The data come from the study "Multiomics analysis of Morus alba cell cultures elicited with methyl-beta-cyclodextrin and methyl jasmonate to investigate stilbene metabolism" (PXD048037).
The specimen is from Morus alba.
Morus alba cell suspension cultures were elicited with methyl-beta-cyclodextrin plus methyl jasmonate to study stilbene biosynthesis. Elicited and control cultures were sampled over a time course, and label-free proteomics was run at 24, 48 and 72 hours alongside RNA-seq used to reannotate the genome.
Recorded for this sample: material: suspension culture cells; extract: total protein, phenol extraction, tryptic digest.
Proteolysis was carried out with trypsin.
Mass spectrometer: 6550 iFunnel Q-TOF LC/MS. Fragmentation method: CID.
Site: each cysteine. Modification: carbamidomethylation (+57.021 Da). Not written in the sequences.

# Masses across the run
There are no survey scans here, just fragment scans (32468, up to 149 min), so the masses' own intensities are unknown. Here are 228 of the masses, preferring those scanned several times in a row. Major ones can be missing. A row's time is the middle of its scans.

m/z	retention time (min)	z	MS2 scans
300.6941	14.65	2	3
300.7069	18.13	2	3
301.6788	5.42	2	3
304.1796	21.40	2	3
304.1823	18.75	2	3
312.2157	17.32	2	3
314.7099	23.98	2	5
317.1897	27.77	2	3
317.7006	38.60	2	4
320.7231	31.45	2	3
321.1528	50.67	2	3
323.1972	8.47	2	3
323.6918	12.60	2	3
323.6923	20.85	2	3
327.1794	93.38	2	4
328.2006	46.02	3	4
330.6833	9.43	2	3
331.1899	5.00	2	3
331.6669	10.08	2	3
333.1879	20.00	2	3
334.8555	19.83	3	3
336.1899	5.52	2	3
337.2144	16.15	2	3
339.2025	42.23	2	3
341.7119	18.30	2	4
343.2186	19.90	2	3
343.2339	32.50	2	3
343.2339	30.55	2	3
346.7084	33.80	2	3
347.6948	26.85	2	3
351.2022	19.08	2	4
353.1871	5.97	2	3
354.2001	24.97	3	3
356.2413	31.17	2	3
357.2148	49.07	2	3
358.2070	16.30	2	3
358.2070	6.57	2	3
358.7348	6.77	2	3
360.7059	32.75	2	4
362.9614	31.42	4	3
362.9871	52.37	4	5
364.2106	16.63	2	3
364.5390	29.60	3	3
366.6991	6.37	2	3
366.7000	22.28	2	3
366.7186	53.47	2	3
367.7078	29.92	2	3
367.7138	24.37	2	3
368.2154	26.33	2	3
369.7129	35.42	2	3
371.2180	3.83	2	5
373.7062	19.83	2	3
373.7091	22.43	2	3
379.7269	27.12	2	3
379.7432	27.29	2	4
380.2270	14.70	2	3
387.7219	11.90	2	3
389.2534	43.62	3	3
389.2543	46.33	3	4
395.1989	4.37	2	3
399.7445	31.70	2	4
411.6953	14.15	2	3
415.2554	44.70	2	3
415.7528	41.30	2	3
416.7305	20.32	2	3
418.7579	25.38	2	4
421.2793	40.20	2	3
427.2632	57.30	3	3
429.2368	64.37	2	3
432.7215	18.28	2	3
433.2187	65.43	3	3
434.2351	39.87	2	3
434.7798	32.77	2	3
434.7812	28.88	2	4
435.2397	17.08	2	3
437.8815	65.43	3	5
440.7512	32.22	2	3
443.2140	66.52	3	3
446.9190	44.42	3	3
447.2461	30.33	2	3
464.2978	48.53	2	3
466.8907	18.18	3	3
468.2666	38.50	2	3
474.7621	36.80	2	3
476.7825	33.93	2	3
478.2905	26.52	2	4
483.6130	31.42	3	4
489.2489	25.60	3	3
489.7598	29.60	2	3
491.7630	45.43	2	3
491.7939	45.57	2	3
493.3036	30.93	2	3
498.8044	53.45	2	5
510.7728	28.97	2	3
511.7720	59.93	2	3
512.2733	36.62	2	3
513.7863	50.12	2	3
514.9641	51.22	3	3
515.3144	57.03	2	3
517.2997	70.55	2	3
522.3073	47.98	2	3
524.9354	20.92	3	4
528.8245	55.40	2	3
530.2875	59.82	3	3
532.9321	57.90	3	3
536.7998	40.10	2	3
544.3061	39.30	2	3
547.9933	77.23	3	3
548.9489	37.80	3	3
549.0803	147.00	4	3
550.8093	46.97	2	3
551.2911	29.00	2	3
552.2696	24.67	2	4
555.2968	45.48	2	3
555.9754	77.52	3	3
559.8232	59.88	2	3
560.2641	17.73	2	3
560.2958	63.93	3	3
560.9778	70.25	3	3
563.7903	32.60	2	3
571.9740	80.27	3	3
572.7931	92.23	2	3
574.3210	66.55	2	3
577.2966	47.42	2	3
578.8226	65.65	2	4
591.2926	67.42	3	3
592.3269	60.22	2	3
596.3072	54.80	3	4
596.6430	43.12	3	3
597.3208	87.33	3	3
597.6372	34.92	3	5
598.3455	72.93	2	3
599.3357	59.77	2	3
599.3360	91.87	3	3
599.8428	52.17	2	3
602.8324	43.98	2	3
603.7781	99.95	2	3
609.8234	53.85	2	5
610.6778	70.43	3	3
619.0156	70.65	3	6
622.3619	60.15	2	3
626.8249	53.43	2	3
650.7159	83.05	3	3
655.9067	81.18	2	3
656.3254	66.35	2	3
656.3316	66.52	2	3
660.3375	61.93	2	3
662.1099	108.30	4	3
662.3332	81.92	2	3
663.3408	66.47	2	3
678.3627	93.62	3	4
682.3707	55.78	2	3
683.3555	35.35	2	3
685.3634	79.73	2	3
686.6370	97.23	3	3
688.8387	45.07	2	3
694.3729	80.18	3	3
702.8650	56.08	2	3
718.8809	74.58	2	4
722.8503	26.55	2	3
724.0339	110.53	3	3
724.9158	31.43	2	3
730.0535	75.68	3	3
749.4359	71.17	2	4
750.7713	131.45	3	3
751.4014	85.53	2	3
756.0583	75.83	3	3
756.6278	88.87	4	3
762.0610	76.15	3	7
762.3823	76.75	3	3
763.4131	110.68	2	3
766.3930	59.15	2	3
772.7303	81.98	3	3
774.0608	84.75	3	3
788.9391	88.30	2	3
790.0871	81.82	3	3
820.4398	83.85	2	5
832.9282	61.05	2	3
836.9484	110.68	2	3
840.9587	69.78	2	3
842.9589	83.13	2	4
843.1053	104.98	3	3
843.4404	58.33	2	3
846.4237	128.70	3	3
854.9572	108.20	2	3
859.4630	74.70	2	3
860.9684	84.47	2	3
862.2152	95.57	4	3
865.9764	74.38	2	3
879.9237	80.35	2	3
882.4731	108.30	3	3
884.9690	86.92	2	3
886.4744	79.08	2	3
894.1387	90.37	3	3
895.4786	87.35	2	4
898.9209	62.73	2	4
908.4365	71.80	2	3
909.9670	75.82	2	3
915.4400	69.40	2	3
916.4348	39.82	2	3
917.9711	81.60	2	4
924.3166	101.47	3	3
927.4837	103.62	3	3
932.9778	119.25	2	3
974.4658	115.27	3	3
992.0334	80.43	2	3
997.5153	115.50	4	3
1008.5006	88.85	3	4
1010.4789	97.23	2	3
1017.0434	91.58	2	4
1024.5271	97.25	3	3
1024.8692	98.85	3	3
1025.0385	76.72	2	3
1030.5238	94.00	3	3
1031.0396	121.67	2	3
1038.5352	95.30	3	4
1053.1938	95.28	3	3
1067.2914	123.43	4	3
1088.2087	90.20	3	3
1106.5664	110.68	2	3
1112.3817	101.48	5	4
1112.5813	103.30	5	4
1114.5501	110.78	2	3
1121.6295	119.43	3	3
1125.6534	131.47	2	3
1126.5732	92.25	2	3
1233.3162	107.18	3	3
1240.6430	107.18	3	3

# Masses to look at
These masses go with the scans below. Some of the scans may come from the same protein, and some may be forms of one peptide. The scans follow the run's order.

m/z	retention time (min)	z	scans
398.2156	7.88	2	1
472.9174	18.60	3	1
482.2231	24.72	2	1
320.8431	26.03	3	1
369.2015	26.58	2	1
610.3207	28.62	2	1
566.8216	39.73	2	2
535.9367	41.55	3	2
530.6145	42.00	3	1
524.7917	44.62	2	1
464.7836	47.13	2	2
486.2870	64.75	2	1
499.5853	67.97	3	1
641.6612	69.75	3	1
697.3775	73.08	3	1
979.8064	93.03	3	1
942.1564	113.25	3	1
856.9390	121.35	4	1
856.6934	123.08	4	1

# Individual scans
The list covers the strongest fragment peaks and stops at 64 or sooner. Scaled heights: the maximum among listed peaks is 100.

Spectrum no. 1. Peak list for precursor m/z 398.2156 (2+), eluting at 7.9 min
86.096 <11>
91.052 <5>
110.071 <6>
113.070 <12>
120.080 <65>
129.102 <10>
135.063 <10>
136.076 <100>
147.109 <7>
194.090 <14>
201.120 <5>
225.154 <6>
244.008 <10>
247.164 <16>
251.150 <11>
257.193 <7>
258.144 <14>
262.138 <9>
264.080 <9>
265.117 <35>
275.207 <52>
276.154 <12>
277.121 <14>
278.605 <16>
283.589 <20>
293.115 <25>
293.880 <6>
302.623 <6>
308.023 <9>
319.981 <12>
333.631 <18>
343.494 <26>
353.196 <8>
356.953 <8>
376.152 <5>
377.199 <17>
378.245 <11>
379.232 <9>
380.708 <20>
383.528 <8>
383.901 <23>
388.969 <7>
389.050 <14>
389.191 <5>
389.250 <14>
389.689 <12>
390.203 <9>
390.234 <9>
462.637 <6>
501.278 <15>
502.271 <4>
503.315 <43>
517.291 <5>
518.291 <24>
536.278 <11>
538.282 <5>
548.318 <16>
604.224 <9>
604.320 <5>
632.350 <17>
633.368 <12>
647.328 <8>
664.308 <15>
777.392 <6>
Peptide candidates: no peptide assigned

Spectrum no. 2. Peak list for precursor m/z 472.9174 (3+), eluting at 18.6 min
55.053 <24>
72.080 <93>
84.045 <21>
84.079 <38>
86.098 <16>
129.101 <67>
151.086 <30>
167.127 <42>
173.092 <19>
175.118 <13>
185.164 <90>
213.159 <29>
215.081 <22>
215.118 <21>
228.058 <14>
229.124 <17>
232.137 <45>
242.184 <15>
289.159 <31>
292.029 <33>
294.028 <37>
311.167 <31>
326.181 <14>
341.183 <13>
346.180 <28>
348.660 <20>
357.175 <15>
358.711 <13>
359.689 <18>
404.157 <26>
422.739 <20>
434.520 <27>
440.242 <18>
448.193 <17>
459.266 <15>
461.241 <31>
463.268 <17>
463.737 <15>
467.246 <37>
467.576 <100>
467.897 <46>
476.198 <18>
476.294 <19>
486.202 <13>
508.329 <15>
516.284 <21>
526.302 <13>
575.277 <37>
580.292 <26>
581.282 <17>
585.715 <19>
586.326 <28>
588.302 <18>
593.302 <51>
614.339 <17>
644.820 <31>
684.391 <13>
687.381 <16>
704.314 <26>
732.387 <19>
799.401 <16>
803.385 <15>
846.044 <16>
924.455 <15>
Peptide candidates:
* KEEVKVEVEDGR | confident, 99%
Annotated peaks:
55.053 <24> (none)
72.080 <93> (Imm-V)
84.045 <21> (Imm-E-H2O)
84.079 <38> (none)
86.098 <16> (none)
129.101 <67> (none)
151.086 <30> (none)
167.127 <42> (none)
173.092 <19> (none)
175.118 <13> (y1)
185.164 <90> (none)
213.159 <29> (none)
215.081 <22> (none)
215.118 <21> (y2-NH3)
228.058 <14> (none)
229.124 <17> (none)
232.137 <45> (y2)
242.184 <15> (none)
289.159 <31> (none)
292.029 <33> (none)
294.028 <37> (none)
311.167 <31> (none)
326.181 <14> (none)
341.183 <13> (none)
346.180 <28> (none)
348.660 <20> (none)
357.175 <15> (none)
358.711 <13> (none)
359.689 <18> (none)
404.157 <26> (none)
422.739 <20> (none)
434.520 <27> (none)
440.242 <18> (none)
448.193 <17> (none)
459.266 <15> (none)
461.241 <31> (none)
463.268 <17> (none)
463.737 <15> (none)
467.246 <37> (prec-NH3^3)
467.576 <100> (none)
467.897 <46> (none)
476.198 <18> (y4)
476.294 <19> (none)
486.202 <13> (none)
508.329 <15> (none)
516.284 <21> (none)
526.302 <13> (none)
575.277 <37> (y5)
580.292 <26> (y10^2)
581.282 <17> (none)
585.715 <19> (none)
586.326 <28> (none)
588.302 <18> (none)
593.302 <51> (b10^2)
614.339 <17> (b5)
644.820 <31> (y11^2)
684.391 <13> (none)
687.381 <16> (none)
704.314 <26> (y6)
732.387 <19> (none)
799.401 <16> (none)
803.385 <15> (y7)
846.044 <16> (none)
924.455 <15> (none)

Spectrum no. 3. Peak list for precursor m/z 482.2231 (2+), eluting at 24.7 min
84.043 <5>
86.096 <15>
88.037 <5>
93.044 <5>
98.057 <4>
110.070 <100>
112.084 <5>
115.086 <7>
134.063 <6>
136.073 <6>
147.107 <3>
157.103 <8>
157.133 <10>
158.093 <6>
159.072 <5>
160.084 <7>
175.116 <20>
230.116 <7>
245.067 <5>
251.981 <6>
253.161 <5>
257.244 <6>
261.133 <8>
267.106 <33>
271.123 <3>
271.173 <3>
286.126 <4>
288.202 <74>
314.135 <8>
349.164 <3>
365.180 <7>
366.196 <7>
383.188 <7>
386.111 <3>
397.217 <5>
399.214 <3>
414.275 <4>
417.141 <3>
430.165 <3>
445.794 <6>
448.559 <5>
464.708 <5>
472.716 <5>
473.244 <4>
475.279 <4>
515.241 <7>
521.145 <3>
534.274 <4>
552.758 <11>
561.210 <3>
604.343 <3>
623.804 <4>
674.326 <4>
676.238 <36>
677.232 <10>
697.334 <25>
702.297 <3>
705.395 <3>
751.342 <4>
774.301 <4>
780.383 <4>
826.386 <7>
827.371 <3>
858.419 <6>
Peptide candidates:
* HEYMDLR | confident, 99%
Annotated peaks:
84.043 <5> (Imm-E-H2O)
86.096 <15> (Imm-L/I)
88.037 <5> (none)
93.044 <5> (none)
98.057 <4> (none)
110.070 <100> (Imm-H)
112.084 <5> (none)
115.086 <7> (none)
134.063 <6> (none)
136.073 <6> (Imm-Y)
147.107 <3> (none)
157.103 <8> (none)
157.133 <10> (none)
158.093 <6> (y1-NH3)
159.072 <5> (none)
160.084 <7> (none)
175.116 <20> (y1)
230.116 <7> (none)
245.067 <5> (none)
251.981 <6> (none)
253.161 <5> (none)
257.244 <6> (none)
261.133 <8> (none)
267.106 <33> (b2)
271.123 <3> (none)
271.173 <3> (y2-NH3)
286.126 <4> (none)
288.202 <74> (y2)
314.135 <8> (none)
349.164 <3> (y5^2)
365.180 <7> (none)
366.196 <7> (none)
383.188 <7> (none)
386.111 <3> (none)
397.217 <5> (none)
399.214 <3> (none)
414.275 <4> (none)
417.141 <3> (none)
430.165 <3> (b3)
445.794 <6> (none)
448.559 <5> (none)
464.708 <5> (none)
472.716 <5> (none)
473.244 <4> (none)
475.279 <4> (none)
515.241 <7> (none)
521.145 <3> (none)
534.274 <4> (y4)
552.758 <11> (none)
561.210 <3> (b4)
604.343 <3> (none)
623.804 <4> (none)
674.326 <4> (none)
676.238 <36> (b5)
677.232 <10> (none)
697.334 <25> (y5)
702.297 <3> (none)
705.395 <3> (none)
751.342 <4> (none)
774.301 <4> (none)
780.383 <4> (none)
826.386 <7> (y6)
827.371 <3> (none)
858.419 <6> (none)

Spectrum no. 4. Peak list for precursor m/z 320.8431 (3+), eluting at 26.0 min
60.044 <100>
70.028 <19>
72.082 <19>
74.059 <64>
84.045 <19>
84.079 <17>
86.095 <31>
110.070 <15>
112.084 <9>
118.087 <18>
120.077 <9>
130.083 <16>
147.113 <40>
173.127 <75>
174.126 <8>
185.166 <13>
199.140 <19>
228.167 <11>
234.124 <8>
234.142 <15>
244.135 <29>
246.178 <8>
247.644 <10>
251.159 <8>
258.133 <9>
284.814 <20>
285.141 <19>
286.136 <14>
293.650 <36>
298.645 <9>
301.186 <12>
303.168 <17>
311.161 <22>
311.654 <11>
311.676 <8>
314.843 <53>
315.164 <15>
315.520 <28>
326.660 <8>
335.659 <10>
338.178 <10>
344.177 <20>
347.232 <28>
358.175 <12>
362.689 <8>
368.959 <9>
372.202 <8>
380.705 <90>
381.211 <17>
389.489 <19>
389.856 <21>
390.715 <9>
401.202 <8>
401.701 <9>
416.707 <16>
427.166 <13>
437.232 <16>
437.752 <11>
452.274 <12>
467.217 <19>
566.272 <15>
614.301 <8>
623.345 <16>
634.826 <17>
Peptide candidates:
* SIHEFTVK | confident, 99%
Annotated peaks:
60.044 <100> (a1)
70.028 <19> (none)
72.082 <19> (Imm-V)
74.059 <64> (y1^2)
84.045 <19> (Imm-E-H2O)
84.079 <17> (none)
86.095 <31> (Imm-L/I)
110.070 <15> (Imm-H)
112.084 <9> (none)
118.087 <18> (none)
120.077 <9> (none)
130.083 <16> (none)
147.113 <40> (y1)
173.127 <75> (a2)
174.126 <8> (none)
185.166 <13> (none)
199.140 <19> (none)
228.167 <11> (none)
234.124 <8> (none)
234.142 <15> (none)
244.135 <29> (none)
246.178 <8> (y2)
247.644 <10> (none)
251.159 <8> (none)
258.133 <9> (none)
284.814 <20> (none)
285.141 <19> (none)
286.136 <14> (none)
293.650 <36> (none)
298.645 <9> (b5-H2O^2)
301.186 <12> (none)
303.168 <17> (y5-H2O^2)
311.161 <22> (none)
311.654 <11> (none)
311.676 <8> (none)
314.843 <53> (prec-H2O^3)
315.164 <15> (prec-NH3^3)
315.520 <28> (none)
326.660 <8> (none)
335.659 <10> (none)
338.178 <10> (b3)
344.177 <20> (none)
347.232 <28> (y3)
358.175 <12> (b6^2)
362.689 <8> (none)
368.959 <9> (none)
372.202 <8> (none)
380.705 <90> (y6^2)
381.211 <17> (none)
389.489 <19> (none)
389.856 <21> (none)
390.715 <9> (none)
401.202 <8> (none)
401.701 <9> (none)
416.707 <16> (none)
427.166 <13> (none)
437.232 <16> (none)
437.752 <11> (none)
452.274 <12> (none)
467.217 <19> (b4)
566.272 <15> (none)
614.301 <8> (b5)
623.345 <16> (y5)
634.826 <17> (none)

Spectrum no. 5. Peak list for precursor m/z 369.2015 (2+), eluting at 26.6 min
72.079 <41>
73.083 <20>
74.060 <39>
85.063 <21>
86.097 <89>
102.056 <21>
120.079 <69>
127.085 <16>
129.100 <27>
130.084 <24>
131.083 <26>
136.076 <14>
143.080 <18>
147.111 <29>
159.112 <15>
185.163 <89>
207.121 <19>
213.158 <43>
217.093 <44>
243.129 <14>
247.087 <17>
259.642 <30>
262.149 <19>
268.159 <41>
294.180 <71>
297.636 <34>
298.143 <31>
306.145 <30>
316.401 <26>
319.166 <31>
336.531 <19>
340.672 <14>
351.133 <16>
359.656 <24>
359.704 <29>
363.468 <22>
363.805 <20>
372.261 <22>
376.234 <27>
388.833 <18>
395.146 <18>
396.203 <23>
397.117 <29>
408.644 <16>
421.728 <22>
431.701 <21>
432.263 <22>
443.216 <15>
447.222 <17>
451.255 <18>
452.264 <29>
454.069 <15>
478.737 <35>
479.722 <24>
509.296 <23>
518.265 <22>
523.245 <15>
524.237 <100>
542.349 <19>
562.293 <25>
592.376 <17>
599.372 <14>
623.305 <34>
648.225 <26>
Peptide candidates:
* TGFLGSR | probable, 85%
Annotated peaks:
72.079 <41> (none)
73.083 <20> (none)
74.060 <39> (a1)
85.063 <21> (none)
86.097 <89> (Imm-L/I)
102.056 <21> (none)
120.079 <69> (Imm-F)
127.085 <16> (none)
129.100 <27> (none)
130.084 <24> (none)
131.083 <26> (a2)
136.076 <14> (none)
143.080 <18> (none)
147.111 <29> (none)
159.112 <15> (none)
185.163 <89> (none)
207.121 <19> (none)
213.158 <43> (none)
217.093 <44> (none)
243.129 <14> (none)
247.087 <17> (none)
259.642 <30> (none)
262.149 <19> (y2)
268.159 <41> (none)
294.180 <71> (none)
297.636 <34> (none)
298.143 <31> (none)
306.145 <30> (b3)
316.401 <26> (none)
319.166 <31> (y3)
336.531 <19> (none)
340.672 <14> (none)
351.133 <16> (none)
359.656 <24> (none)
359.704 <29> (none)
363.468 <22> (none)
363.805 <20> (none)
372.261 <22> (none)
376.234 <27> (none)
388.833 <18> (none)
395.146 <18> (none)
396.203 <23> (none)
397.117 <29> (none)
408.644 <16> (none)
421.728 <22> (none)
431.701 <21> (none)
432.263 <22> (y4)
443.216 <15> (none)
447.222 <17> (none)
451.255 <18> (none)
452.264 <29> (none)
454.069 <15> (none)
478.737 <35> (none)
479.722 <24> (none)
509.296 <23> (none)
518.265 <22> (none)
523.245 <15> (none)
524.237 <100> (none)
542.349 <19> (none)
562.293 <25> (y5-NH3)
592.376 <17> (none)
599.372 <14> (none)
623.305 <34> (none)
648.225 <26> (none)

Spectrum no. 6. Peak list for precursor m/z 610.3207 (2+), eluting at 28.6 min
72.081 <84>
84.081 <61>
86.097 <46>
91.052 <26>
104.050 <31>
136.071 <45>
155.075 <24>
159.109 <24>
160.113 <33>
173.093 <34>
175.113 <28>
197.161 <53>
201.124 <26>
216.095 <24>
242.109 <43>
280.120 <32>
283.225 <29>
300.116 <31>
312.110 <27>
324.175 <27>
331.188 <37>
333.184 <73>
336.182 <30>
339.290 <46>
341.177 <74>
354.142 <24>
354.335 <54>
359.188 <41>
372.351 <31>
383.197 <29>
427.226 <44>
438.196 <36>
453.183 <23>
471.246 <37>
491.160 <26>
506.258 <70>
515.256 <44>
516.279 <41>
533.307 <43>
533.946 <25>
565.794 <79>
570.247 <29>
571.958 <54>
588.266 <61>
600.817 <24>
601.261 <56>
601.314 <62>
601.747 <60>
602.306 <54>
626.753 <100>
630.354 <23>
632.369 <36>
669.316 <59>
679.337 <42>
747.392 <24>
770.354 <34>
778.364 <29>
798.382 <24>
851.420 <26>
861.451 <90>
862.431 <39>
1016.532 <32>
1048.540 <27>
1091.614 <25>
Peptide candidates:
* ATSVNDVSIGTR | confident, 99%
Annotated peaks:
72.081 <84> (Imm-V)
84.081 <61> (none)
86.097 <46> (Imm-L/I)
91.052 <26> (none)
104.050 <31> (none)
136.071 <45> (none)
155.075 <24> (none)
159.109 <24> (none)
160.113 <33> (none)
173.093 <34> (b2)
175.113 <28> (none)
197.161 <53> (none)
201.124 <26> (none)
216.095 <24> (none)
242.109 <43> (b3-H2O)
280.120 <32> (none)
283.225 <29> (none)
300.116 <31> (none)
312.110 <27> (none)
324.175 <27> (none)
331.188 <37> (none)
333.184 <73> (y3)
336.182 <30> (none)
339.290 <46> (none)
341.177 <74> (b4-H2O)
354.142 <24> (none)
354.335 <54> (none)
359.188 <41> (b4)
372.351 <31> (none)
383.197 <29> (none)
427.226 <44> (none)
438.196 <36> (none)
453.183 <23> (none)
471.246 <37> (none)
491.160 <26> (none)
506.258 <70> (none)
515.256 <44> (none)
516.279 <41> (y5-NH3)
533.307 <43> (y5)
533.946 <25> (none)
565.794 <79> (y11-H2O^2)
570.247 <29> (b6-H2O)
571.958 <54> (none)
588.266 <61> (b6)
600.817 <24> (none)
601.261 <56> (none)
601.314 <62> (prec-H2O^2)
601.747 <60> (none)
602.306 <54> (none)
626.753 <100> (none)
630.354 <23> (none)
632.369 <36> (y6)
669.316 <59> (b7-H2O)
679.337 <42> (none)
747.392 <24> (y7)
770.354 <34> (none)
778.364 <29> (none)
798.382 <24> (none)
851.420 <26> (none)
861.451 <90> (y8)
862.431 <39> (none)
1016.532 <32> (none)
1048.540 <27> (none)
1091.614 <25> (none)

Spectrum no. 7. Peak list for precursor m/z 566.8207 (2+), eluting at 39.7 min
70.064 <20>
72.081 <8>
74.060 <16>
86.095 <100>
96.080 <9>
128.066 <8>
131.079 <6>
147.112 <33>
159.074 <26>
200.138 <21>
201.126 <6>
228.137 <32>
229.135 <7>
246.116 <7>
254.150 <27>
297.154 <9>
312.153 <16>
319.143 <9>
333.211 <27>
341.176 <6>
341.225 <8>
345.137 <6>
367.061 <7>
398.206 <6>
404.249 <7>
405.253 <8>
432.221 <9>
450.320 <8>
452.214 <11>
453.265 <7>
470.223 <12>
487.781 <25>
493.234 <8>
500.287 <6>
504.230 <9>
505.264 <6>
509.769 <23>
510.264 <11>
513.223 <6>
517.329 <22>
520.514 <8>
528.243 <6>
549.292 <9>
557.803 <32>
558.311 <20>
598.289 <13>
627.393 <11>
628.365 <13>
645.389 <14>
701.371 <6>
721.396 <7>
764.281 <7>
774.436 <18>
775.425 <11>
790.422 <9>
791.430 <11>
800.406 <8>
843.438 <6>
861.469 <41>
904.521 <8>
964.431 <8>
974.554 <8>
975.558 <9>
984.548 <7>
Peptide candidates:
* GTLSEQLASVK | probable, 90%
Annotated peaks:
70.064 <20> (none)
72.081 <8> (Imm-V)
74.060 <16> (Imm-T)
86.095 <100> (Imm-L/I)
96.080 <9> (none)
128.066 <8> (none)
131.079 <6> (a2)
147.112 <33> (y1)
159.074 <26> (b2)
200.138 <21> (none)
201.126 <6> (none)
228.137 <32> (none)
229.135 <7> (none)
246.116 <7> (none)
254.150 <27> (b3-H2O)
297.154 <9> (none)
312.153 <16> (none)
319.143 <9> (none)
333.211 <27> (y3)
341.176 <6> (b4-H2O)
341.225 <8> (none)
345.137 <6> (int(SEQ))
367.061 <7> (none)
398.206 <6> (none)
404.249 <7> (y4)
405.253 <8> (none)
432.221 <9> (none)
450.320 <8> (none)
452.214 <11> (none)
453.265 <7> (none)
470.223 <12> (b5-H2O)
487.781 <25> (y9^2)
493.234 <8> (none)
500.287 <6> (none)
504.230 <9> (none)
505.264 <6> (none)
509.769 <23> (none)
510.264 <11> (none)
513.223 <6> (none)
517.329 <22> (y5)
520.514 <8> (none)
528.243 <6> (none)
549.292 <9> (none)
557.803 <32> (prec-H2O^2)
558.311 <20> (prec-NH3^2)
598.289 <13> (b6-H2O)
627.393 <11> (y6-H2O)
628.365 <13> (y6-NH3)
645.389 <14> (y6)
701.371 <6> (none)
721.396 <7> (none)
764.281 <7> (none)
774.436 <18> (y7)
775.425 <11> (none)
790.422 <9> (none)
791.430 <11> (none)
800.406 <8> (b8)
843.438 <6> (none)
861.469 <41> (y8)
904.521 <8> (none)
964.431 <8> (none)
974.554 <8> (y9)
975.558 <9> (y9 isotope)
984.548 <7> (none)

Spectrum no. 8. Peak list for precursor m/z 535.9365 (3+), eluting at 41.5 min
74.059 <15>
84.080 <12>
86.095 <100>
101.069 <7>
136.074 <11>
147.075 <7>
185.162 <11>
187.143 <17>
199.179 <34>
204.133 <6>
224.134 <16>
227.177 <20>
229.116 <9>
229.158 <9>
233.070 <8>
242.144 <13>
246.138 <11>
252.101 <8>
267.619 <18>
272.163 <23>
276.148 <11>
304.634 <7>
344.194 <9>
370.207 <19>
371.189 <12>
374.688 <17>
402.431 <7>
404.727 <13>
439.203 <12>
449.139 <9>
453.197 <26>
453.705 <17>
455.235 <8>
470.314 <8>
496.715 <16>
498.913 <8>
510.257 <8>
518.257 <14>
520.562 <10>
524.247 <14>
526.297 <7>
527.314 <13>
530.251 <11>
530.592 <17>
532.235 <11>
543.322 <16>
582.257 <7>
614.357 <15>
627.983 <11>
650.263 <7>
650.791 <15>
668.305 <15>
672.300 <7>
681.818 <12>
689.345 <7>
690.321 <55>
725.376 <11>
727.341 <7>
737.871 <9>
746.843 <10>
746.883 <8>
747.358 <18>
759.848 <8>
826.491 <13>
Peptide candidates:
* IIGATNPAESAPGTIR plus a calcium ion in place of two protons (+37.947 Da), site not determined | unlikely, 30%
Annotated peaks:
74.059 <15> (Imm-T)
84.080 <12> (none)
86.095 <100> (Imm-L/I)
101.069 <7> (none)
136.074 <11> (none)
147.075 <7> (none)
185.162 <11> (none)
187.143 <17> (none)
199.179 <34> (a2)
204.133 <6> (none)
224.134 <16> (none)
227.177 <20> (b2)
229.116 <9> (none)
229.158 <9> (none)
233.070 <8> (none)
242.144 <13> (none)
246.138 <11> (none)
252.101 <8> (none)
267.619 <18> (none)
272.163 <23> (y5^2)
276.148 <11> (none)
304.634 <7> (none)
344.194 <9> (none)
370.207 <19> (none)
371.189 <12> (none)
374.688 <17> (none)
402.431 <7> (none)
404.727 <13> (none)
439.203 <12> (none)
449.139 <9> (none)
453.197 <26> (none)
453.705 <17> (none)
455.235 <8> (none)
470.314 <8> (none)
496.715 <16> (none)
498.913 <8> (none)
510.257 <8> (none)
518.257 <14> (none)
520.562 <10> (none)
524.247 <14> (none)
526.297 <7> (y5-NH3)
527.314 <13> (none)
530.251 <11> (prec-NH3^3)
530.592 <17> (none)
532.235 <11> (none)
543.322 <16> (y5)
582.257 <7> (none)
614.357 <15> (y6)
627.983 <11> (none)
650.263 <7> (none)
650.791 <15> (none)
668.305 <15> (none)
672.300 <7> (none)
681.818 <12> (none)
689.345 <7> (none)
690.321 <55> (y14^2)
725.376 <11> (none)
727.341 <7> (none)
737.871 <9> (none)
746.843 <10> (y15^2)
746.883 <8> (none)
747.358 <18> (none)
759.848 <8> (none)
826.491 <13> (none)

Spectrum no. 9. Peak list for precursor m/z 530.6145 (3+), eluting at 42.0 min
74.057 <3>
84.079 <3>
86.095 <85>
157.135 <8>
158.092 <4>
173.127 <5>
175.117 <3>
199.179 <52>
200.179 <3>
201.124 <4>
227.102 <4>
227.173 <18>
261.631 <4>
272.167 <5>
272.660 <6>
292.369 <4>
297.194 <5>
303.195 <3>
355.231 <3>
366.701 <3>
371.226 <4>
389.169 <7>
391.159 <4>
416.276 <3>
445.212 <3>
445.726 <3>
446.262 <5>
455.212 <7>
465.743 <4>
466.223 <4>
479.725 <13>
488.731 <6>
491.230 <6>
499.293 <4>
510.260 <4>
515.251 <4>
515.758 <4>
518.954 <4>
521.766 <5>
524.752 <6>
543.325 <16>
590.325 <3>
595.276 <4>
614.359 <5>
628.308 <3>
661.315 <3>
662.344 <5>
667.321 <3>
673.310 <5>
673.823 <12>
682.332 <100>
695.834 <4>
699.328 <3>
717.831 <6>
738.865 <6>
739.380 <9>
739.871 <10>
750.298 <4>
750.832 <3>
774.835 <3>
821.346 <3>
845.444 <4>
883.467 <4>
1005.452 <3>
Peptide candidates:
* IIGATNPAESAPGTIR with a sodium ion in place of a proton (+21.982 Da); the site is not settled | possible, 40%
Annotated peaks:
74.057 <3> (none)
84.079 <3> (none)
86.095 <85> (Imm-L/I)
157.135 <8> (none)
158.092 <4> (y1-NH3)
173.127 <5> (none)
175.117 <3> (y1)
199.179 <52> (a2)
200.179 <3> (none)
201.124 <4> (none)
227.102 <4> (none)
227.173 <18> (b2)
261.631 <4> (none)
272.167 <5> (y5^2)
272.660 <6> (none)
292.369 <4> (none)
297.194 <5> (none)
303.195 <3> (none)
355.231 <3> (b4)
366.701 <3> (none)
371.226 <4> (none)
389.169 <7> (none)
391.159 <4> (none)
416.276 <3> (none)
445.212 <3> (none)
445.726 <3> (none)
446.262 <5> (y4)
455.212 <7> (none)
465.743 <4> (none)
466.223 <4> (none)
479.725 <13> (none)
488.731 <6> (none)
491.230 <6> (none)
499.293 <4> (none)
510.260 <4> (none)
515.251 <4> (none)
515.758 <4> (none)
518.954 <4> (none)
521.766 <5> (none)
524.752 <6> (none)
543.325 <16> (y5)
590.325 <3> (none)
595.276 <4> (none)
614.359 <5> (y6)
628.308 <3> (none)
661.315 <3> (none)
662.344 <5> (none)
667.321 <3> (none)
673.310 <5> (y14-H2O^2)
673.823 <12> (y14-NH3^2)
682.332 <100> (y14^2)
695.834 <4> (none)
699.328 <3> (none)
717.831 <6> (none)
738.865 <6> (y15^2)
739.380 <9> (none)
739.871 <10> (none)
750.298 <4> (none)
750.832 <3> (none)
774.835 <3> (none)
821.346 <3> (none)
845.444 <4> (none)
883.467 <4> (none)
1005.452 <3> (none)

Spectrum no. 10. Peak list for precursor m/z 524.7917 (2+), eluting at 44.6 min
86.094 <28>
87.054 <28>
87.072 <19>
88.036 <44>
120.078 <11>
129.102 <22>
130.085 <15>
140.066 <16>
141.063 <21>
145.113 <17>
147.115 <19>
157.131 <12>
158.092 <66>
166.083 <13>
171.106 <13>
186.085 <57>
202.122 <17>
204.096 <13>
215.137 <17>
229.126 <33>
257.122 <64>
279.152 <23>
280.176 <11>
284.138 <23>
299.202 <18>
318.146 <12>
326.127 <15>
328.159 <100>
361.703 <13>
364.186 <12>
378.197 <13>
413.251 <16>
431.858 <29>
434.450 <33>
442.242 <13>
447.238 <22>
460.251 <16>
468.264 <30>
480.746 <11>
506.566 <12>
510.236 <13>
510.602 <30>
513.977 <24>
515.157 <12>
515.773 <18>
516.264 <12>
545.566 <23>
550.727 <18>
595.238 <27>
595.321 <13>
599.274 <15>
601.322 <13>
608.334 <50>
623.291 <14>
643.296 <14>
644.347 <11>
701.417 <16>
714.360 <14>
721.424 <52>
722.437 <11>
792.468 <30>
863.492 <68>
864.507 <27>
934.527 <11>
Peptide candidates:
* NAAAISGGFIK | confident, 99%
Annotated peaks:
86.094 <28> (Imm-L/I)
87.054 <28> (a1)
87.072 <19> (none)
88.036 <44> (none)
120.078 <11> (Imm-F)
129.102 <22> (y1-H2O)
130.085 <15> (y1-NH3)
140.066 <16> (none)
141.063 <21> (none)
145.113 <17> (none)
147.115 <19> (y1)
157.131 <12> (none)
158.092 <66> (a2)
166.083 <13> (none)
171.106 <13> (none)
186.085 <57> (b2)
202.122 <17> (none)
204.096 <13> (none)
215.137 <17> (none)
229.126 <33> (a3)
257.122 <64> (b3)
279.152 <23> (none)
280.176 <11> (none)
284.138 <23> (none)
299.202 <18> (none)
318.146 <12> (none)
326.127 <15> (none)
328.159 <100> (b4)
361.703 <13> (none)
364.186 <12> (none)
378.197 <13> (none)
413.251 <16> (none)
431.858 <29> (none)
434.450 <33> (none)
442.242 <13> (none)
447.238 <22> (none)
460.251 <16> (none)
468.264 <30> (none)
480.746 <11> (none)
506.566 <12> (none)
510.236 <13> (none)
510.602 <30> (none)
513.977 <24> (none)
515.157 <12> (none)
515.773 <18> (none)
516.264 <12> (none)
545.566 <23> (none)
550.727 <18> (none)
595.238 <27> (none)
595.321 <13> (none)
599.274 <15> (none)
601.322 <13> (none)
608.334 <50> (y6)
623.291 <14> (none)
643.296 <14> (none)
644.347 <11> (none)
701.417 <16> (none)
714.360 <14> (none)
721.424 <52> (y7)
722.437 <11> (none)
792.468 <30> (none)
863.492 <68> (y9)
864.507 <27> (none)
934.527 <11> (y10)

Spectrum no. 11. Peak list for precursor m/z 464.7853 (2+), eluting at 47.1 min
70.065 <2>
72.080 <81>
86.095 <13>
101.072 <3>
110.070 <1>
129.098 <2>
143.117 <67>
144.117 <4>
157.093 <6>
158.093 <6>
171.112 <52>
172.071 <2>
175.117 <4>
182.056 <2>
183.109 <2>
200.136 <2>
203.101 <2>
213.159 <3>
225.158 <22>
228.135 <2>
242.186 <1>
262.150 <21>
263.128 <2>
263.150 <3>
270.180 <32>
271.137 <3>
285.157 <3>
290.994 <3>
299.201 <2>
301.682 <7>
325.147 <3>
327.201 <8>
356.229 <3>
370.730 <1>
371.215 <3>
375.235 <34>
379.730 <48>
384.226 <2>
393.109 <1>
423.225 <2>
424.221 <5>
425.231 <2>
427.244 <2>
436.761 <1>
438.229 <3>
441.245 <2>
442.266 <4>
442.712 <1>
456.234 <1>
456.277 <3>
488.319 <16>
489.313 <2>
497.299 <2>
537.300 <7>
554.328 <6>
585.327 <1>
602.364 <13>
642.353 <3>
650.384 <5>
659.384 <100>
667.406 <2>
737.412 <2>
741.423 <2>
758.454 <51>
Peptide candidates:
* GLVGNIISR | confident, 99%
Annotated peaks:
70.065 <2> (none)
72.080 <81> (Imm-V)
86.095 <13> (Imm-L/I)
101.072 <3> (none)
110.070 <1> (none)
129.098 <2> (none)
143.117 <67> (a2)
144.117 <4> (none)
157.093 <6> (none)
158.093 <6> (y1-NH3)
171.112 <52> (b2)
172.071 <2> (int(GN))
175.117 <4> (y1)
182.056 <2> (none)
183.109 <2> (none)
200.136 <2> (none)
203.101 <2> (none)
213.159 <3> (int(LV))
225.158 <22> (none)
228.135 <2> (int(NI))
242.186 <1> (a3)
262.150 <21> (y2)
263.128 <2> (none)
263.150 <3> (none)
270.180 <32> (b3)
271.137 <3> (int(VGN))
285.157 <3> (int(GNI))
290.994 <3> (none)
299.201 <2> (none)
301.682 <7> (y5^2)
325.147 <3> (none)
327.201 <8> (b4)
356.229 <3> (none)
370.730 <1> (y7-H2O^2)
371.215 <3> (y7-NH3^2)
375.235 <34> (y3)
379.730 <48> (y7^2)
384.226 <2> (int(LVGN))
393.109 <1> (none)
423.225 <2> (none)
424.221 <5> (b5-NH3)
425.231 <2> (none)
427.244 <2> (none)
436.761 <1> (none)
438.229 <3> (none)
441.245 <2> (b5)
442.266 <4> (none)
442.712 <1> (none)
456.234 <1> (none)
456.277 <3> (none)
488.319 <16> (y4)
489.313 <2> (none)
497.299 <2> (none)
537.300 <7> (b6-NH3)
554.328 <6> (b6)
585.327 <1> (y5-NH3)
602.364 <13> (y5)
642.353 <3> (y6-NH3)
650.384 <5> (b7-NH3)
659.384 <100> (y6)
667.406 <2> (b7)
737.412 <2> (b8-NH3)
741.423 <2> (y7-NH3)
758.454 <51> (y7)

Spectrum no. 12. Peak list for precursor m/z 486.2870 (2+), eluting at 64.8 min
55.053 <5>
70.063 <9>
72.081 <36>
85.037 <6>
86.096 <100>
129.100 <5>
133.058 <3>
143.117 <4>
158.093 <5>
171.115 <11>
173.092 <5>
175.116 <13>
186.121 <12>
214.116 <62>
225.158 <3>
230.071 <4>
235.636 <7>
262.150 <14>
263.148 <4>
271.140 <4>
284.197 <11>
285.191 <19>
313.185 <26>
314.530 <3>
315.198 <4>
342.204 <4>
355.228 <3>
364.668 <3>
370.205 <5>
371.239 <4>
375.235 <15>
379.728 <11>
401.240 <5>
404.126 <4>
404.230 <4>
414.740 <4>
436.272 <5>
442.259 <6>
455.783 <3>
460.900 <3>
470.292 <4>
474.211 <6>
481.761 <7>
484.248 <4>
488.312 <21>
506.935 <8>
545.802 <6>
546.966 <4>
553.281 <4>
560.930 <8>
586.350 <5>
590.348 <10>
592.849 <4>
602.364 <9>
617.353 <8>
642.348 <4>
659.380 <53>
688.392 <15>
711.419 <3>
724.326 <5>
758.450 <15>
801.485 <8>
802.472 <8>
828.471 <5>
Relative to scan 11, the neutral mass is about 43.00 Da heavier. Shared peaks include that scan's y1, y2, y3, y4, y5, y6, y7 and y7^2. Moved by the same mass: scan 11's b2 to 214.116, b3 to 313.185, b4 to 370.205, b5 to 484.248.
Peptide candidates:
* (+43.01)-GLVGNIISR | probable, 90%
Annotated peaks:
55.053 <5> (none)
70.063 <9> (none)
72.081 <36> (Imm-V)
85.037 <6> (none)
86.096 <100> (Imm-L/I)
129.100 <5> (none)
133.058 <3> (none)
143.117 <4> (none)
158.093 <5> (y1-NH3)
171.115 <11> (none)
173.092 <5> (none)
175.116 <13> (y1)
186.121 <12> (a2)
214.116 <62> (b2)
225.158 <3> (none)
230.071 <4> (none)
235.636 <7> (none)
262.150 <14> (y2)
263.148 <4> (none)
271.140 <4> (int(VGN))
284.197 <11> (none)
285.191 <19> (a3)
313.185 <26> (b3)
314.530 <3> (none)
315.198 <4> (none)
342.204 <4> (none)
355.228 <3> (none)
364.668 <3> (none)
370.205 <5> (b4)
371.239 <4> (none)
375.235 <15> (y3)
379.728 <11> (y7^2)
401.240 <5> (none)
404.126 <4> (none)
404.230 <4> (none)
414.740 <4> (none)
436.272 <5> (y8^2)
442.259 <6> (none)
455.783 <3> (none)
460.900 <3> (none)
470.292 <4> (none)
474.211 <6> (none)
481.761 <7> (none)
484.248 <4> (b5)
488.312 <21> (y4)
506.935 <8> (none)
545.802 <6> (none)
546.966 <4> (none)
553.281 <4> (none)
560.930 <8> (none)
586.350 <5> (none)
590.348 <10> (none)
592.849 <4> (none)
602.364 <9> (y5)
617.353 <8> (none)
642.348 <4> (y6-NH3)
659.380 <53> (y6)
688.392 <15> (none)
711.419 <3> (none)
724.326 <5> (none)
758.450 <15> (y7)
801.485 <8> (none)
802.472 <8> (none)
828.471 <5> (none)

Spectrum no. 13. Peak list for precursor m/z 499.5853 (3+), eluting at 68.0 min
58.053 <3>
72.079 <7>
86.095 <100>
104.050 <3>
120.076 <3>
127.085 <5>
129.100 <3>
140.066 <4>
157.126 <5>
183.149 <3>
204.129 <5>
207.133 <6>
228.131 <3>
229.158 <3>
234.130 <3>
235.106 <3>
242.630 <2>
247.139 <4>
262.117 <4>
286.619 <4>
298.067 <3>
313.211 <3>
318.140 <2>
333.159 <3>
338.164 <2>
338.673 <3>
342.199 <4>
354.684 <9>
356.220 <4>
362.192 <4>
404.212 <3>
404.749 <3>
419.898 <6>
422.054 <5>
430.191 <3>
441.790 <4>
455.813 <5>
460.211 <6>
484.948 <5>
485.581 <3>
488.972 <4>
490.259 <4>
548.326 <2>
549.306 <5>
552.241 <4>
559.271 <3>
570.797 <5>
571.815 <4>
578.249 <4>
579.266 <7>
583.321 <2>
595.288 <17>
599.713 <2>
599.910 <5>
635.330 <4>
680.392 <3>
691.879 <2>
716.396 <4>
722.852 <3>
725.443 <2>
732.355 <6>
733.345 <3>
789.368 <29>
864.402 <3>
Peptide candidates:
* YAFNVLGGLDNEGK | likely, 80%
Annotated peaks:
58.053 <3> (none)
72.079 <7> (Imm-V)
86.095 <100> (Imm-L/I)
104.050 <3> (none)
120.076 <3> (none)
127.085 <5> (none)
129.100 <3> (y1-H2O)
140.066 <4> (none)
157.126 <5> (none)
183.149 <3> (none)
204.129 <5> (y2)
207.133 <6> (none)
228.131 <3> (int(LGG))
229.158 <3> (none)
234.130 <3> (none)
235.106 <3> (b2)
242.630 <2> (none)
247.139 <4> (none)
262.117 <4> (int(FN))
286.619 <4> (none)
298.067 <3> (none)
313.211 <3> (none)
318.140 <2> (none)
333.159 <3> (none)
338.164 <2> (y6^2)
338.673 <3> (none)
342.199 <4> (none)
354.684 <9> (none)
356.220 <4> (none)
362.192 <4> (none)
404.212 <3> (none)
404.749 <3> (none)
419.898 <6> (none)
422.054 <5> (none)
430.191 <3> (y4-NH3)
441.790 <4> (none)
455.813 <5> (none)
460.211 <6> (none)
484.948 <5> (none)
485.581 <3> (none)
488.972 <4> (none)
490.259 <4> (none)
548.326 <2> (none)
549.306 <5> (none)
552.241 <4> (none)
559.271 <3> (none)
570.797 <5> (none)
571.815 <4> (none)
578.249 <4> (b5-NH3)
579.266 <7> (none)
583.321 <2> (none)
595.288 <17> (b5)
599.713 <2> (none)
599.910 <5> (none)
635.330 <4> (none)
680.392 <3> (none)
691.879 <2> (none)
716.396 <4> (none)
722.852 <3> (none)
725.443 <2> (none)
732.355 <6> (y7)
733.345 <3> (none)
789.368 <29> (y8)
864.402 <3> (none)

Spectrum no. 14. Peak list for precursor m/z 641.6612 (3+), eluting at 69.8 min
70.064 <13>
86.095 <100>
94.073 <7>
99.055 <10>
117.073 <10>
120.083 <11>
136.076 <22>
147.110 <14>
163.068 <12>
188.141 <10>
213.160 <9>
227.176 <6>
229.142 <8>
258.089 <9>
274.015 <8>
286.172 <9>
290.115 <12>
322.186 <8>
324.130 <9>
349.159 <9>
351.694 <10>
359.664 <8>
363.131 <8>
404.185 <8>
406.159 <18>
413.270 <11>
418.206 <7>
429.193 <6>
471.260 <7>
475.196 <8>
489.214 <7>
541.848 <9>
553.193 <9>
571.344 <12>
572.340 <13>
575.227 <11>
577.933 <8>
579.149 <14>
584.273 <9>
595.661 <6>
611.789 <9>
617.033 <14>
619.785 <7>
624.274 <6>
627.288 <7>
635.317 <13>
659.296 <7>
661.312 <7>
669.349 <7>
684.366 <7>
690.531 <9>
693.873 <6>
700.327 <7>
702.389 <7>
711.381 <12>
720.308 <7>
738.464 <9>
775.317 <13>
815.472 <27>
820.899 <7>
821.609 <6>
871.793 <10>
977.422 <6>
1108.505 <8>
Peptide candidates:
* VGYSAQGSGSTLIMPVLDK | possible, 60%
Annotated peaks:
70.064 <13> (Imm-P)
86.095 <100> (Imm-L/I)
94.073 <7> (none)
99.055 <10> (none)
117.073 <10> (none)
120.083 <11> (none)
136.076 <22> (Imm-Y)
147.110 <14> (none)
163.068 <12> (none)
188.141 <10> (none)
213.160 <9> (none)
227.176 <6> (none)
229.142 <8> (none)
258.089 <9> (none)
274.015 <8> (none)
286.172 <9> (y5^2)
290.115 <12> (none)
322.186 <8> (none)
324.130 <9> (none)
349.159 <9> (none)
351.694 <10> (y6^2)
359.664 <8> (none)
363.131 <8> (none)
404.185 <8> (none)
406.159 <18> (none)
413.270 <11> (none)
418.206 <7> (none)
429.193 <6> (none)
471.260 <7> (none)
475.196 <8> (none)
489.214 <7> (none)
541.848 <9> (none)
553.193 <9> (none)
571.344 <12> (y5)
572.340 <13> (none)
575.227 <11> (none)
577.933 <8> (none)
579.149 <14> (none)
584.273 <9> (none)
595.661 <6> (none)
611.789 <9> (none)
617.033 <14> (none)
619.785 <7> (none)
624.274 <6> (none)
627.288 <7> (none)
635.317 <13> (none)
659.296 <7> (none)
661.312 <7> (none)
669.349 <7> (none)
684.366 <7> (y6-H2O)
690.531 <9> (none)
693.873 <6> (none)
700.327 <7> (none)
702.389 <7> (y6)
711.381 <12> (none)
720.308 <7> (none)
738.464 <9> (none)
775.317 <13> (none)
815.472 <27> (y7)
820.899 <7> (none)
821.609 <6> (none)
871.793 <10> (none)
977.422 <6> (b11-H2O)
1108.505 <8> (b12)

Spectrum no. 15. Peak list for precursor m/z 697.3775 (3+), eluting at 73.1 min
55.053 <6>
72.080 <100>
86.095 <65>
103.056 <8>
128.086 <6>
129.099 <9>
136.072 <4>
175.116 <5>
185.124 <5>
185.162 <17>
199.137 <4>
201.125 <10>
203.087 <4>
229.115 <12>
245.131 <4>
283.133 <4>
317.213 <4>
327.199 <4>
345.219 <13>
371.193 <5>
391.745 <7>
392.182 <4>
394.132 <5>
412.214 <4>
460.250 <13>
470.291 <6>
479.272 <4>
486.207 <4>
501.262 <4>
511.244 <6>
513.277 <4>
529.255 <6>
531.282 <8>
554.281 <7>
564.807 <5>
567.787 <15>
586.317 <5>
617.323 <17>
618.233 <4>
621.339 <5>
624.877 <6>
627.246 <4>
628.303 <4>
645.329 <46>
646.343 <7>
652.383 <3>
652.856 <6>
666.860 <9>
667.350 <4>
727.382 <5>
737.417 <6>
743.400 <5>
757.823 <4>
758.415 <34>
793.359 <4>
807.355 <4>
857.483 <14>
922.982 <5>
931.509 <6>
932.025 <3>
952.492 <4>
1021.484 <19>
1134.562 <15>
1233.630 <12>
Peptide candidates:
* DIYTGDKVEIVVLNADGIR | confident, 99%
Annotated peaks:
55.053 <6> (none)
72.080 <100> (Imm-V)
86.095 <65> (Imm-L/I)
103.056 <8> (none)
128.086 <6> (none)
129.099 <9> (none)
136.072 <4> (none)
175.116 <5> (y1)
185.124 <5> (none)
185.162 <17> (none)
199.137 <4> (none)
201.125 <10> (a2)
203.087 <4> (none)
229.115 <12> (b2)
245.131 <4> (none)
283.133 <4> (none)
317.213 <4> (none)
327.199 <4> (int(VLN))
345.219 <13> (y3)
371.193 <5> (y7-NH3^2)
391.745 <7> (none)
392.182 <4> (b3)
394.132 <5> (none)
412.214 <4> (none)
460.250 <13> (y4)
470.291 <6> (none)
479.272 <4> (none)
486.207 <4> (none)
501.262 <4> (none)
511.244 <6> (b9^2)
513.277 <4> (y5-H2O)
529.255 <6> (none)
531.282 <8> (y5)
554.281 <7> (none)
564.807 <5> (none)
567.787 <15> (b10^2)
586.317 <5> (none)
617.323 <17> (b11^2)
618.233 <4> (none)
621.339 <5> (y17^3)
624.877 <6> (none)
627.246 <4> (none)
628.303 <4> (y6-NH3)
645.329 <46> (y6)
646.343 <7> (none)
652.383 <3> (none)
652.856 <6> (none)
666.860 <9> (b12^2)
667.350 <4> (none)
727.382 <5> (none)
737.417 <6> (none)
743.400 <5> (none)
757.823 <4> (none)
758.415 <34> (y7)
793.359 <4> (b7)
807.355 <4> (none)
857.483 <14> (y8)
922.982 <5> (y17-NH3^2)
931.509 <6> (y17^2)
932.025 <3> (none)
952.492 <4> (none)
1021.484 <19> (b9)
1134.562 <15> (b10)
1233.630 <12> (b11)

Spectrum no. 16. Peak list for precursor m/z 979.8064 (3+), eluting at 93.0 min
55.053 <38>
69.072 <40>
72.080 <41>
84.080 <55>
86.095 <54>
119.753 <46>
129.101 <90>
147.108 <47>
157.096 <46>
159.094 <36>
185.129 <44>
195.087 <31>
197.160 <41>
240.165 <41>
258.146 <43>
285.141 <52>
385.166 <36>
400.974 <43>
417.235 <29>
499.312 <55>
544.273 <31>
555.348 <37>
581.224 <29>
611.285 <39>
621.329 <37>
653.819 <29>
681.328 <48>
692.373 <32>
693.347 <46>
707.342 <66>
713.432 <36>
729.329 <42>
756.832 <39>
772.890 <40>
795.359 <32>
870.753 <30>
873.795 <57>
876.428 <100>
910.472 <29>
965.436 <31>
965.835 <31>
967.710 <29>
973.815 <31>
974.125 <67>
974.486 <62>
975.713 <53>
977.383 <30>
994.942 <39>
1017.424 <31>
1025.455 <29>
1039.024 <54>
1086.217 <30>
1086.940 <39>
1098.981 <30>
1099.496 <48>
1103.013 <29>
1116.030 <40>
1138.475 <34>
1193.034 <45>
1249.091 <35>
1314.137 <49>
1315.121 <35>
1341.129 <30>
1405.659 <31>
Peptide candidates:
* KEIALWFPEGTVNWQSNAHPWIYE and a sodium ion in place of a proton (+21.982 Da), position not fixed by the fragments | possible, 40%
Annotated peaks:
55.053 <38> (none)
69.072 <40> (none)
72.080 <41> (Imm-V)
84.080 <55> (Imm-K-NH3)
86.095 <54> (Imm-L/I)
119.753 <46> (none)
129.101 <90> (none)
147.108 <47> (none)
157.096 <46> (none)
159.094 <36> (Imm-W)
185.129 <44> (none)
195.087 <31> (none)
197.160 <41> (none)
240.165 <41> (none)
258.146 <43> (b2)
285.141 <52> (none)
385.166 <36> (none)
400.974 <43> (none)
417.235 <29> (none)
499.312 <55> (none)
544.273 <31> (none)
555.348 <37> (b5)
581.224 <29> (none)
611.285 <39> (none)
621.329 <37> (none)
653.819 <29> (none)
681.328 <48> (none)
692.373 <32> (none)
693.347 <46> (none)
707.342 <66> (y5)
713.432 <36> (none)
729.329 <42> (none)
756.832 <39> (none)
772.890 <40> (none)
795.359 <32> (none)
870.753 <30> (none)
873.795 <57> (none)
876.428 <100> (none)
910.472 <29> (none)
965.436 <31> (none)
965.835 <31> (none)
967.710 <29> (none)
973.815 <31> (none)
974.125 <67> (prec-NH3^3)
974.486 <62> (none)
975.713 <53> (none)
977.383 <30> (none)
994.942 <39> (none)
1017.424 <31> (none)
1025.455 <29> (y17^2)
1039.024 <54> (none)
1086.217 <30> (none)
1086.940 <39> (none)
1098.981 <30> (y18^2)
1099.496 <48> (y9-NH3)
1103.013 <29> (none)
1116.030 <40> (b19^2)
1138.475 <34> (none)
1193.034 <45> (none)
1249.091 <35> (b21-NH3^2)
1314.137 <49> (b22^2)
1315.121 <35> (none)
1341.129 <30> (none)
1405.659 <31> (none)

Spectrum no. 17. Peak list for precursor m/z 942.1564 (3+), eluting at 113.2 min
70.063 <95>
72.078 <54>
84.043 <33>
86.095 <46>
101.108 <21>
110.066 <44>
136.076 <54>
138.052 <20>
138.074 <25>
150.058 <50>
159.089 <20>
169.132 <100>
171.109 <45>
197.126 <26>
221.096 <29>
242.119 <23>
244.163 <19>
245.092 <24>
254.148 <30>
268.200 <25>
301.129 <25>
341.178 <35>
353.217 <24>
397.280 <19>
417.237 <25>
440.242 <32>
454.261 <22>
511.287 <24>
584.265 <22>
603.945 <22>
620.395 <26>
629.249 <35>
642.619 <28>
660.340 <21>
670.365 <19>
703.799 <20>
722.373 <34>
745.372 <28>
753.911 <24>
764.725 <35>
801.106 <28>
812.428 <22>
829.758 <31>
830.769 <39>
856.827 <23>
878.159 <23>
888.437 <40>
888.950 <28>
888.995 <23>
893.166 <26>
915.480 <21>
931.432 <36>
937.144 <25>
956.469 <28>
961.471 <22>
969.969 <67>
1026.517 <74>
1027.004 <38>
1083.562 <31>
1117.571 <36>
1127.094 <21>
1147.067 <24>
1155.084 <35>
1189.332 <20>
Peptide candidates:
* HYADLSAKPFFNGLVDYIISGPVVAM | probable, 90%
Annotated peaks:
70.063 <95> (Imm-P)
72.078 <54> (Imm-V)
84.043 <33> (none)
86.095 <46> (Imm-L/I)
101.108 <21> (Imm-K)
110.066 <44> (none)
136.076 <54> (Imm-Y)
138.052 <20> (none)
138.074 <25> (none)
150.058 <50> (y1)
159.089 <20> (none)
169.132 <100> (none)
171.109 <45> (none)
197.126 <26> (none)
221.096 <29> (y2)
242.119 <23> (none)
244.163 <19> (none)
245.092 <24> (none)
254.148 <30> (int(GPV))
268.200 <25> (none)
301.129 <25> (b2)
341.178 <35> (none)
353.217 <24> (int(GPVV))
397.280 <19> (none)
417.237 <25> (none)
440.242 <32> (none)
454.261 <22> (none)
511.287 <24> (none)
584.265 <22> (none)
603.945 <22> (none)
620.395 <26> (none)
629.249 <35> (none)
642.619 <28> (none)
660.340 <21> (y7)
670.365 <19> (none)
703.799 <20> (none)
722.373 <34> (none)
745.372 <28> (none)
753.911 <24> (none)
764.725 <35> (none)
801.106 <28> (none)
812.428 <22> (none)
829.758 <31> (none)
830.769 <39> (none)
856.827 <23> (none)
878.159 <23> (none)
888.437 <40> (b16^2)
888.950 <28> (none)
888.995 <23> (none)
893.166 <26> (none)
915.480 <21> (none)
931.432 <36> (none)
937.144 <25> (none)
956.469 <28> (none)
961.471 <22> (b17-NH3^2)
969.969 <67> (b17^2)
1026.517 <74> (b18^2)
1027.004 <38> (none)
1083.562 <31> (none)
1117.571 <36> (b20-H2O^2)
1127.094 <21> (none)
1147.067 <24> (none)
1155.084 <35> (b21^2)
1189.332 <20> (none)

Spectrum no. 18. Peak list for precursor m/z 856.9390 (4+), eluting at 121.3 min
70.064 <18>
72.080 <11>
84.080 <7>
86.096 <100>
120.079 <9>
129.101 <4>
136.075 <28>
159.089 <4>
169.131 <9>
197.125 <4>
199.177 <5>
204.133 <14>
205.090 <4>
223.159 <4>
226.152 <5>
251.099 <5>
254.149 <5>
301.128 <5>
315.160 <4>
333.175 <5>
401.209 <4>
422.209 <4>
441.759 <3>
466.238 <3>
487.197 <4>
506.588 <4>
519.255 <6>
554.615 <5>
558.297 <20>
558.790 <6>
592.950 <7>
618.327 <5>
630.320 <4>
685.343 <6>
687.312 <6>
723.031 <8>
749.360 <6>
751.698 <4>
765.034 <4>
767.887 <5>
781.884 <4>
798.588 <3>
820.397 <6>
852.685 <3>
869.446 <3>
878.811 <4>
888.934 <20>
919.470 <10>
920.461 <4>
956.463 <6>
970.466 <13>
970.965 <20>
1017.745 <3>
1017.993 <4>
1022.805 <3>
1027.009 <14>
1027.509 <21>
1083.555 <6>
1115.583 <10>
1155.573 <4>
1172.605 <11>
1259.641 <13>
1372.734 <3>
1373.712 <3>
Peptide candidates:
* HYADLSAKPFFN(+0.98)GLVDYIISGPVVAMVWEGK | probable, 90%
Annotated peaks:
70.064 <18> (Imm-P)
72.080 <11> (Imm-V)
84.080 <7> (Imm-K-NH3)
86.096 <100> (Imm-L/I)
120.079 <9> (Imm-F)
129.101 <4> (y1-H2O)
136.075 <28> (Imm-Y)
159.089 <4> (Imm-W)
169.131 <9> (none)
197.125 <4> (none)
199.177 <5> (none)
204.133 <14> (y2)
205.090 <4> (none)
223.159 <4> (none)
226.152 <5> (none)
251.099 <5> (none)
254.149 <5> (int(GPV))
301.128 <5> (b2)
315.160 <4> (y3-H2O)
333.175 <5> (y3)
401.209 <4> (none)
422.209 <4> (none)
441.759 <3> (none)
466.238 <3> (none)
487.197 <4> (b4)
506.588 <4> (none)
519.255 <6> (y4)
554.615 <5> (b15^3)
558.297 <20> (y10^2)
558.790 <6> (none)
592.950 <7> (b16^3)
618.327 <5> (y5)
630.320 <4> (y12^2)
685.343 <6> (none)
687.312 <6> (b6)
723.031 <8> (none)
749.360 <6> (y6)
751.698 <4> (b20^3)
765.034 <4> (none)
767.887 <5> (none)
781.884 <4> (b14^2)
798.588 <3> (none)
820.397 <6> (y7)
852.685 <3> (prec-NH3^4)
869.446 <3> (none)
878.811 <4> (none)
888.934 <20> (b16^2)
919.470 <10> (y8)
920.461 <4> (none)
956.463 <6> (none)
970.466 <13> (b17^2)
970.965 <20> (b17^2 isotope)
1017.745 <3> (none)
1017.993 <4> (b18-H2O^2)
1022.805 <3> (none)
1027.009 <14> (b18^2)
1027.509 <21> (b18^2 isotope)
1083.555 <6> (b19^2)
1115.583 <10> (y10)
1155.573 <4> (b21^2)
1172.605 <11> (y11)
1259.641 <13> (y12)
1372.734 <3> (y13)
1373.712 <3> (none)

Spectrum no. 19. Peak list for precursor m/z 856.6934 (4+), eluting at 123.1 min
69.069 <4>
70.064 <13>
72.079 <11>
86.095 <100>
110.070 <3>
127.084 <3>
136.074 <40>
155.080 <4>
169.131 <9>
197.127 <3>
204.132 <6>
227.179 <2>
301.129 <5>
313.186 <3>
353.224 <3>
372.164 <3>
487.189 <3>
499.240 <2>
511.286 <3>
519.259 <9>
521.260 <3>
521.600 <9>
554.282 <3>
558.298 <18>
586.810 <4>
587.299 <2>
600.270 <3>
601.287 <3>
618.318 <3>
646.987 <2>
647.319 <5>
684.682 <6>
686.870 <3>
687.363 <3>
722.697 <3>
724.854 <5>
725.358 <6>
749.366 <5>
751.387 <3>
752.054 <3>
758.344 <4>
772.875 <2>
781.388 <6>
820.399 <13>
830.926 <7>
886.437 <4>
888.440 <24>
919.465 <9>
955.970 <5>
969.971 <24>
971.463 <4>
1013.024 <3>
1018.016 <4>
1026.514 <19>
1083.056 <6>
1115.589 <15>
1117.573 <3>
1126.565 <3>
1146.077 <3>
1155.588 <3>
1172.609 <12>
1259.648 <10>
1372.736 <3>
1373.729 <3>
Against scan 18, this peptide measures about 0.98 Da lighter. Shared peaks include that scan's y6, y7, y8, y10, y10^2, y11, y12 and y13. Shifted by that mass, divided by the ion's charge: scan 18's b14^2 to 781.388, b15^3 to 554.282, b16^2 to 888.440, b17^2 to 969.971, b18^2 to 1026.514.
Peptide candidates:
* HYADLSAKPFFNGLVDYIISGPVVAMVWEGK | confident, 99%
Annotated peaks:
69.069 <4> (none)
70.064 <13> (Imm-P)
72.079 <11> (Imm-V)
86.095 <100> (Imm-L/I)
110.070 <3> (Imm-H)
127.084 <3> (none)
136.074 <40> (Imm-Y)
155.080 <4> (int(GP))
169.131 <9> (int(PV-CO))
197.127 <3> (int(PV))
204.132 <6> (y2)
227.179 <2> (none)
301.129 <5> (b2)
313.186 <3> (none)
353.224 <3> (none)
372.164 <3> (b3)
487.189 <3> (b4)
499.240 <2> (none)
511.286 <3> (none)
519.259 <9> (y4)
521.260 <3> (b14^3)
521.600 <9> (none)
554.282 <3> (b15^3)
558.298 <18> (y10^2)
586.810 <4> (y11^2)
587.299 <2> (none)
600.270 <3> (b5)
601.287 <3> (y5-NH3)
618.318 <3> (y5)
646.987 <2> (b17^3)
647.319 <5> (b17^3 isotope)
684.682 <6> (b18^3)
686.870 <3> (y13^2)
687.363 <3> (none)
722.697 <3> (none)
724.854 <5> (b13^2)
725.358 <6> (b13^2 isotope)
749.366 <5> (y6)
751.387 <3> (b20^3)
752.054 <3> (none)
758.344 <4> (b7)
772.875 <2> (b14-NH3^2)
781.388 <6> (b14^2)
820.399 <13> (y7)
830.926 <7> (b15^2)
886.437 <4> (b8)
888.440 <24> (b16^2)
919.465 <9> (y8)
955.970 <5> (none)
969.971 <24> (b17^2)
971.463 <4> (none)
1013.024 <3> (none)
1018.016 <4> (b18-NH3^2)
1026.514 <19> (b18^2)
1083.056 <6> (b19^2)
1115.589 <15> (y10)
1117.573 <3> (b20-H2O^2)
1126.565 <3> (b20^2)
1146.077 <3> (b21-H2O^2)
1155.588 <3> (y11-NH3)
1172.609 <12> (y11)
1259.648 <10> (y12)
1372.736 <3> (y13)
1373.729 <3> (y13 isotope)

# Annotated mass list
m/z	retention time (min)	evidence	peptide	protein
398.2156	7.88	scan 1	unknown	-
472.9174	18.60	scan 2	KEEVKVEVEDGR	SHSP domain-containing protein (W9QZV2)
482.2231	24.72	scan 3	HEYMDLR	Proteasome subunit beta (W9QSD8)
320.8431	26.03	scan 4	SIHEFTVK	Glutathione peroxidase (W9QT41)
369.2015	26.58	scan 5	TGFLGSR	Glutathione peroxidase (W9QT41)
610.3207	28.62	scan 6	ATSVNDVSIGTR	YTH domain-containing family protein (W9QXI1)
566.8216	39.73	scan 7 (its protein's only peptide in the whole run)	GTLSEQLASVK	Uncharacterized protein (W9QJW0) (rests on one peptide)
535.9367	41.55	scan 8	IIGATNPAESAPGTIR with a calcium ion in place of two protons (+37.947 Da) (unlocalised) (only a guess)	Nucleoside diphosphate kinase (W9SL33), if the peptide is right
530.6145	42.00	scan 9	IIGATNPAESAPGTIR with a sodium ion in place of a proton (+21.982 Da); the site is not settled (only a guess)	Nucleoside diphosphate kinase (W9SL33), if the peptide is right
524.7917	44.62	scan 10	NAAAISGGFIK	YTH domain-containing family protein (W9QXI1)
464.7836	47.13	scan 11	GLVGNIISR	Nucleoside diphosphate kinase (W9SL33)
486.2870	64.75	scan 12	(+43.01)-GLVGNIISR	Nucleoside diphosphate kinase (W9SL33)
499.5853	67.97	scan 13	YAFNVLGGLDNEGK (uncertain)	Proteasome subunit beta (W9QSD8), if the peptide is right
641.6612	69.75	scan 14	VGYSAQGSGSTLIMPVLDK (uncertain)	Proteasome subunit beta (W9QSD8), if the peptide is right
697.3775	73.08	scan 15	DIYTGDKVEIVVLNADGIR	Proteasome subunit beta (W9QSD8)
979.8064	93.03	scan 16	KEIALWFPEGTVNWQSNAHPWIYE + a sodium ion in place of a proton (+21.982 Da) (site open) (only a guess)	Nucleoside diphosphate kinase (W9SL33), if the peptide is right
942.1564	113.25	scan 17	HYADLSAKPFFNGLVDYIISGPVVAM	Nucleoside diphosphate kinase (W9SL33)
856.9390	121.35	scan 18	HYADLSAKPFFN(+0.98)GLVDYIISGPVVAMVWEGK	Nucleoside diphosphate kinase (W9SL33)
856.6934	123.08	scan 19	HYADLSAKPFFNGLVDYIISGPVVAMVWEGK	Nucleoside diphosphate kinase (W9SL33)

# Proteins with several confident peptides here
- Scans 3 and 15: 2 peptides of Proteasome subunit beta (L484_022430, W9QSD8, Morus notabilis). These scans cover residues 196-221 of its 223 residues. Scans 13 and 14 may belong here too.
- Scans 4 and 5: 2 peptides of Glutathione peroxidase (L484_025037, W9QT41, Morus notabilis). These scans cover residues 11-18 and 124-130 of its 170 residues.
- Scans 6 and 10: 2 peptides of YTH domain-containing family protein (L484_010443, W9QXI1, Morus notabilis). These scans cover residues 579-589 and 614-625 of its 642 residues.
- Scans 11, 12, 17, 18 and 19: 3 peptides of Nucleoside diphosphate kinase (L484_001634, W9SL33, Morus notabilis). These scans cover residues 16-24 and 48-78 of its 148 residues. Scans 8, 9 and 16 may belong here too.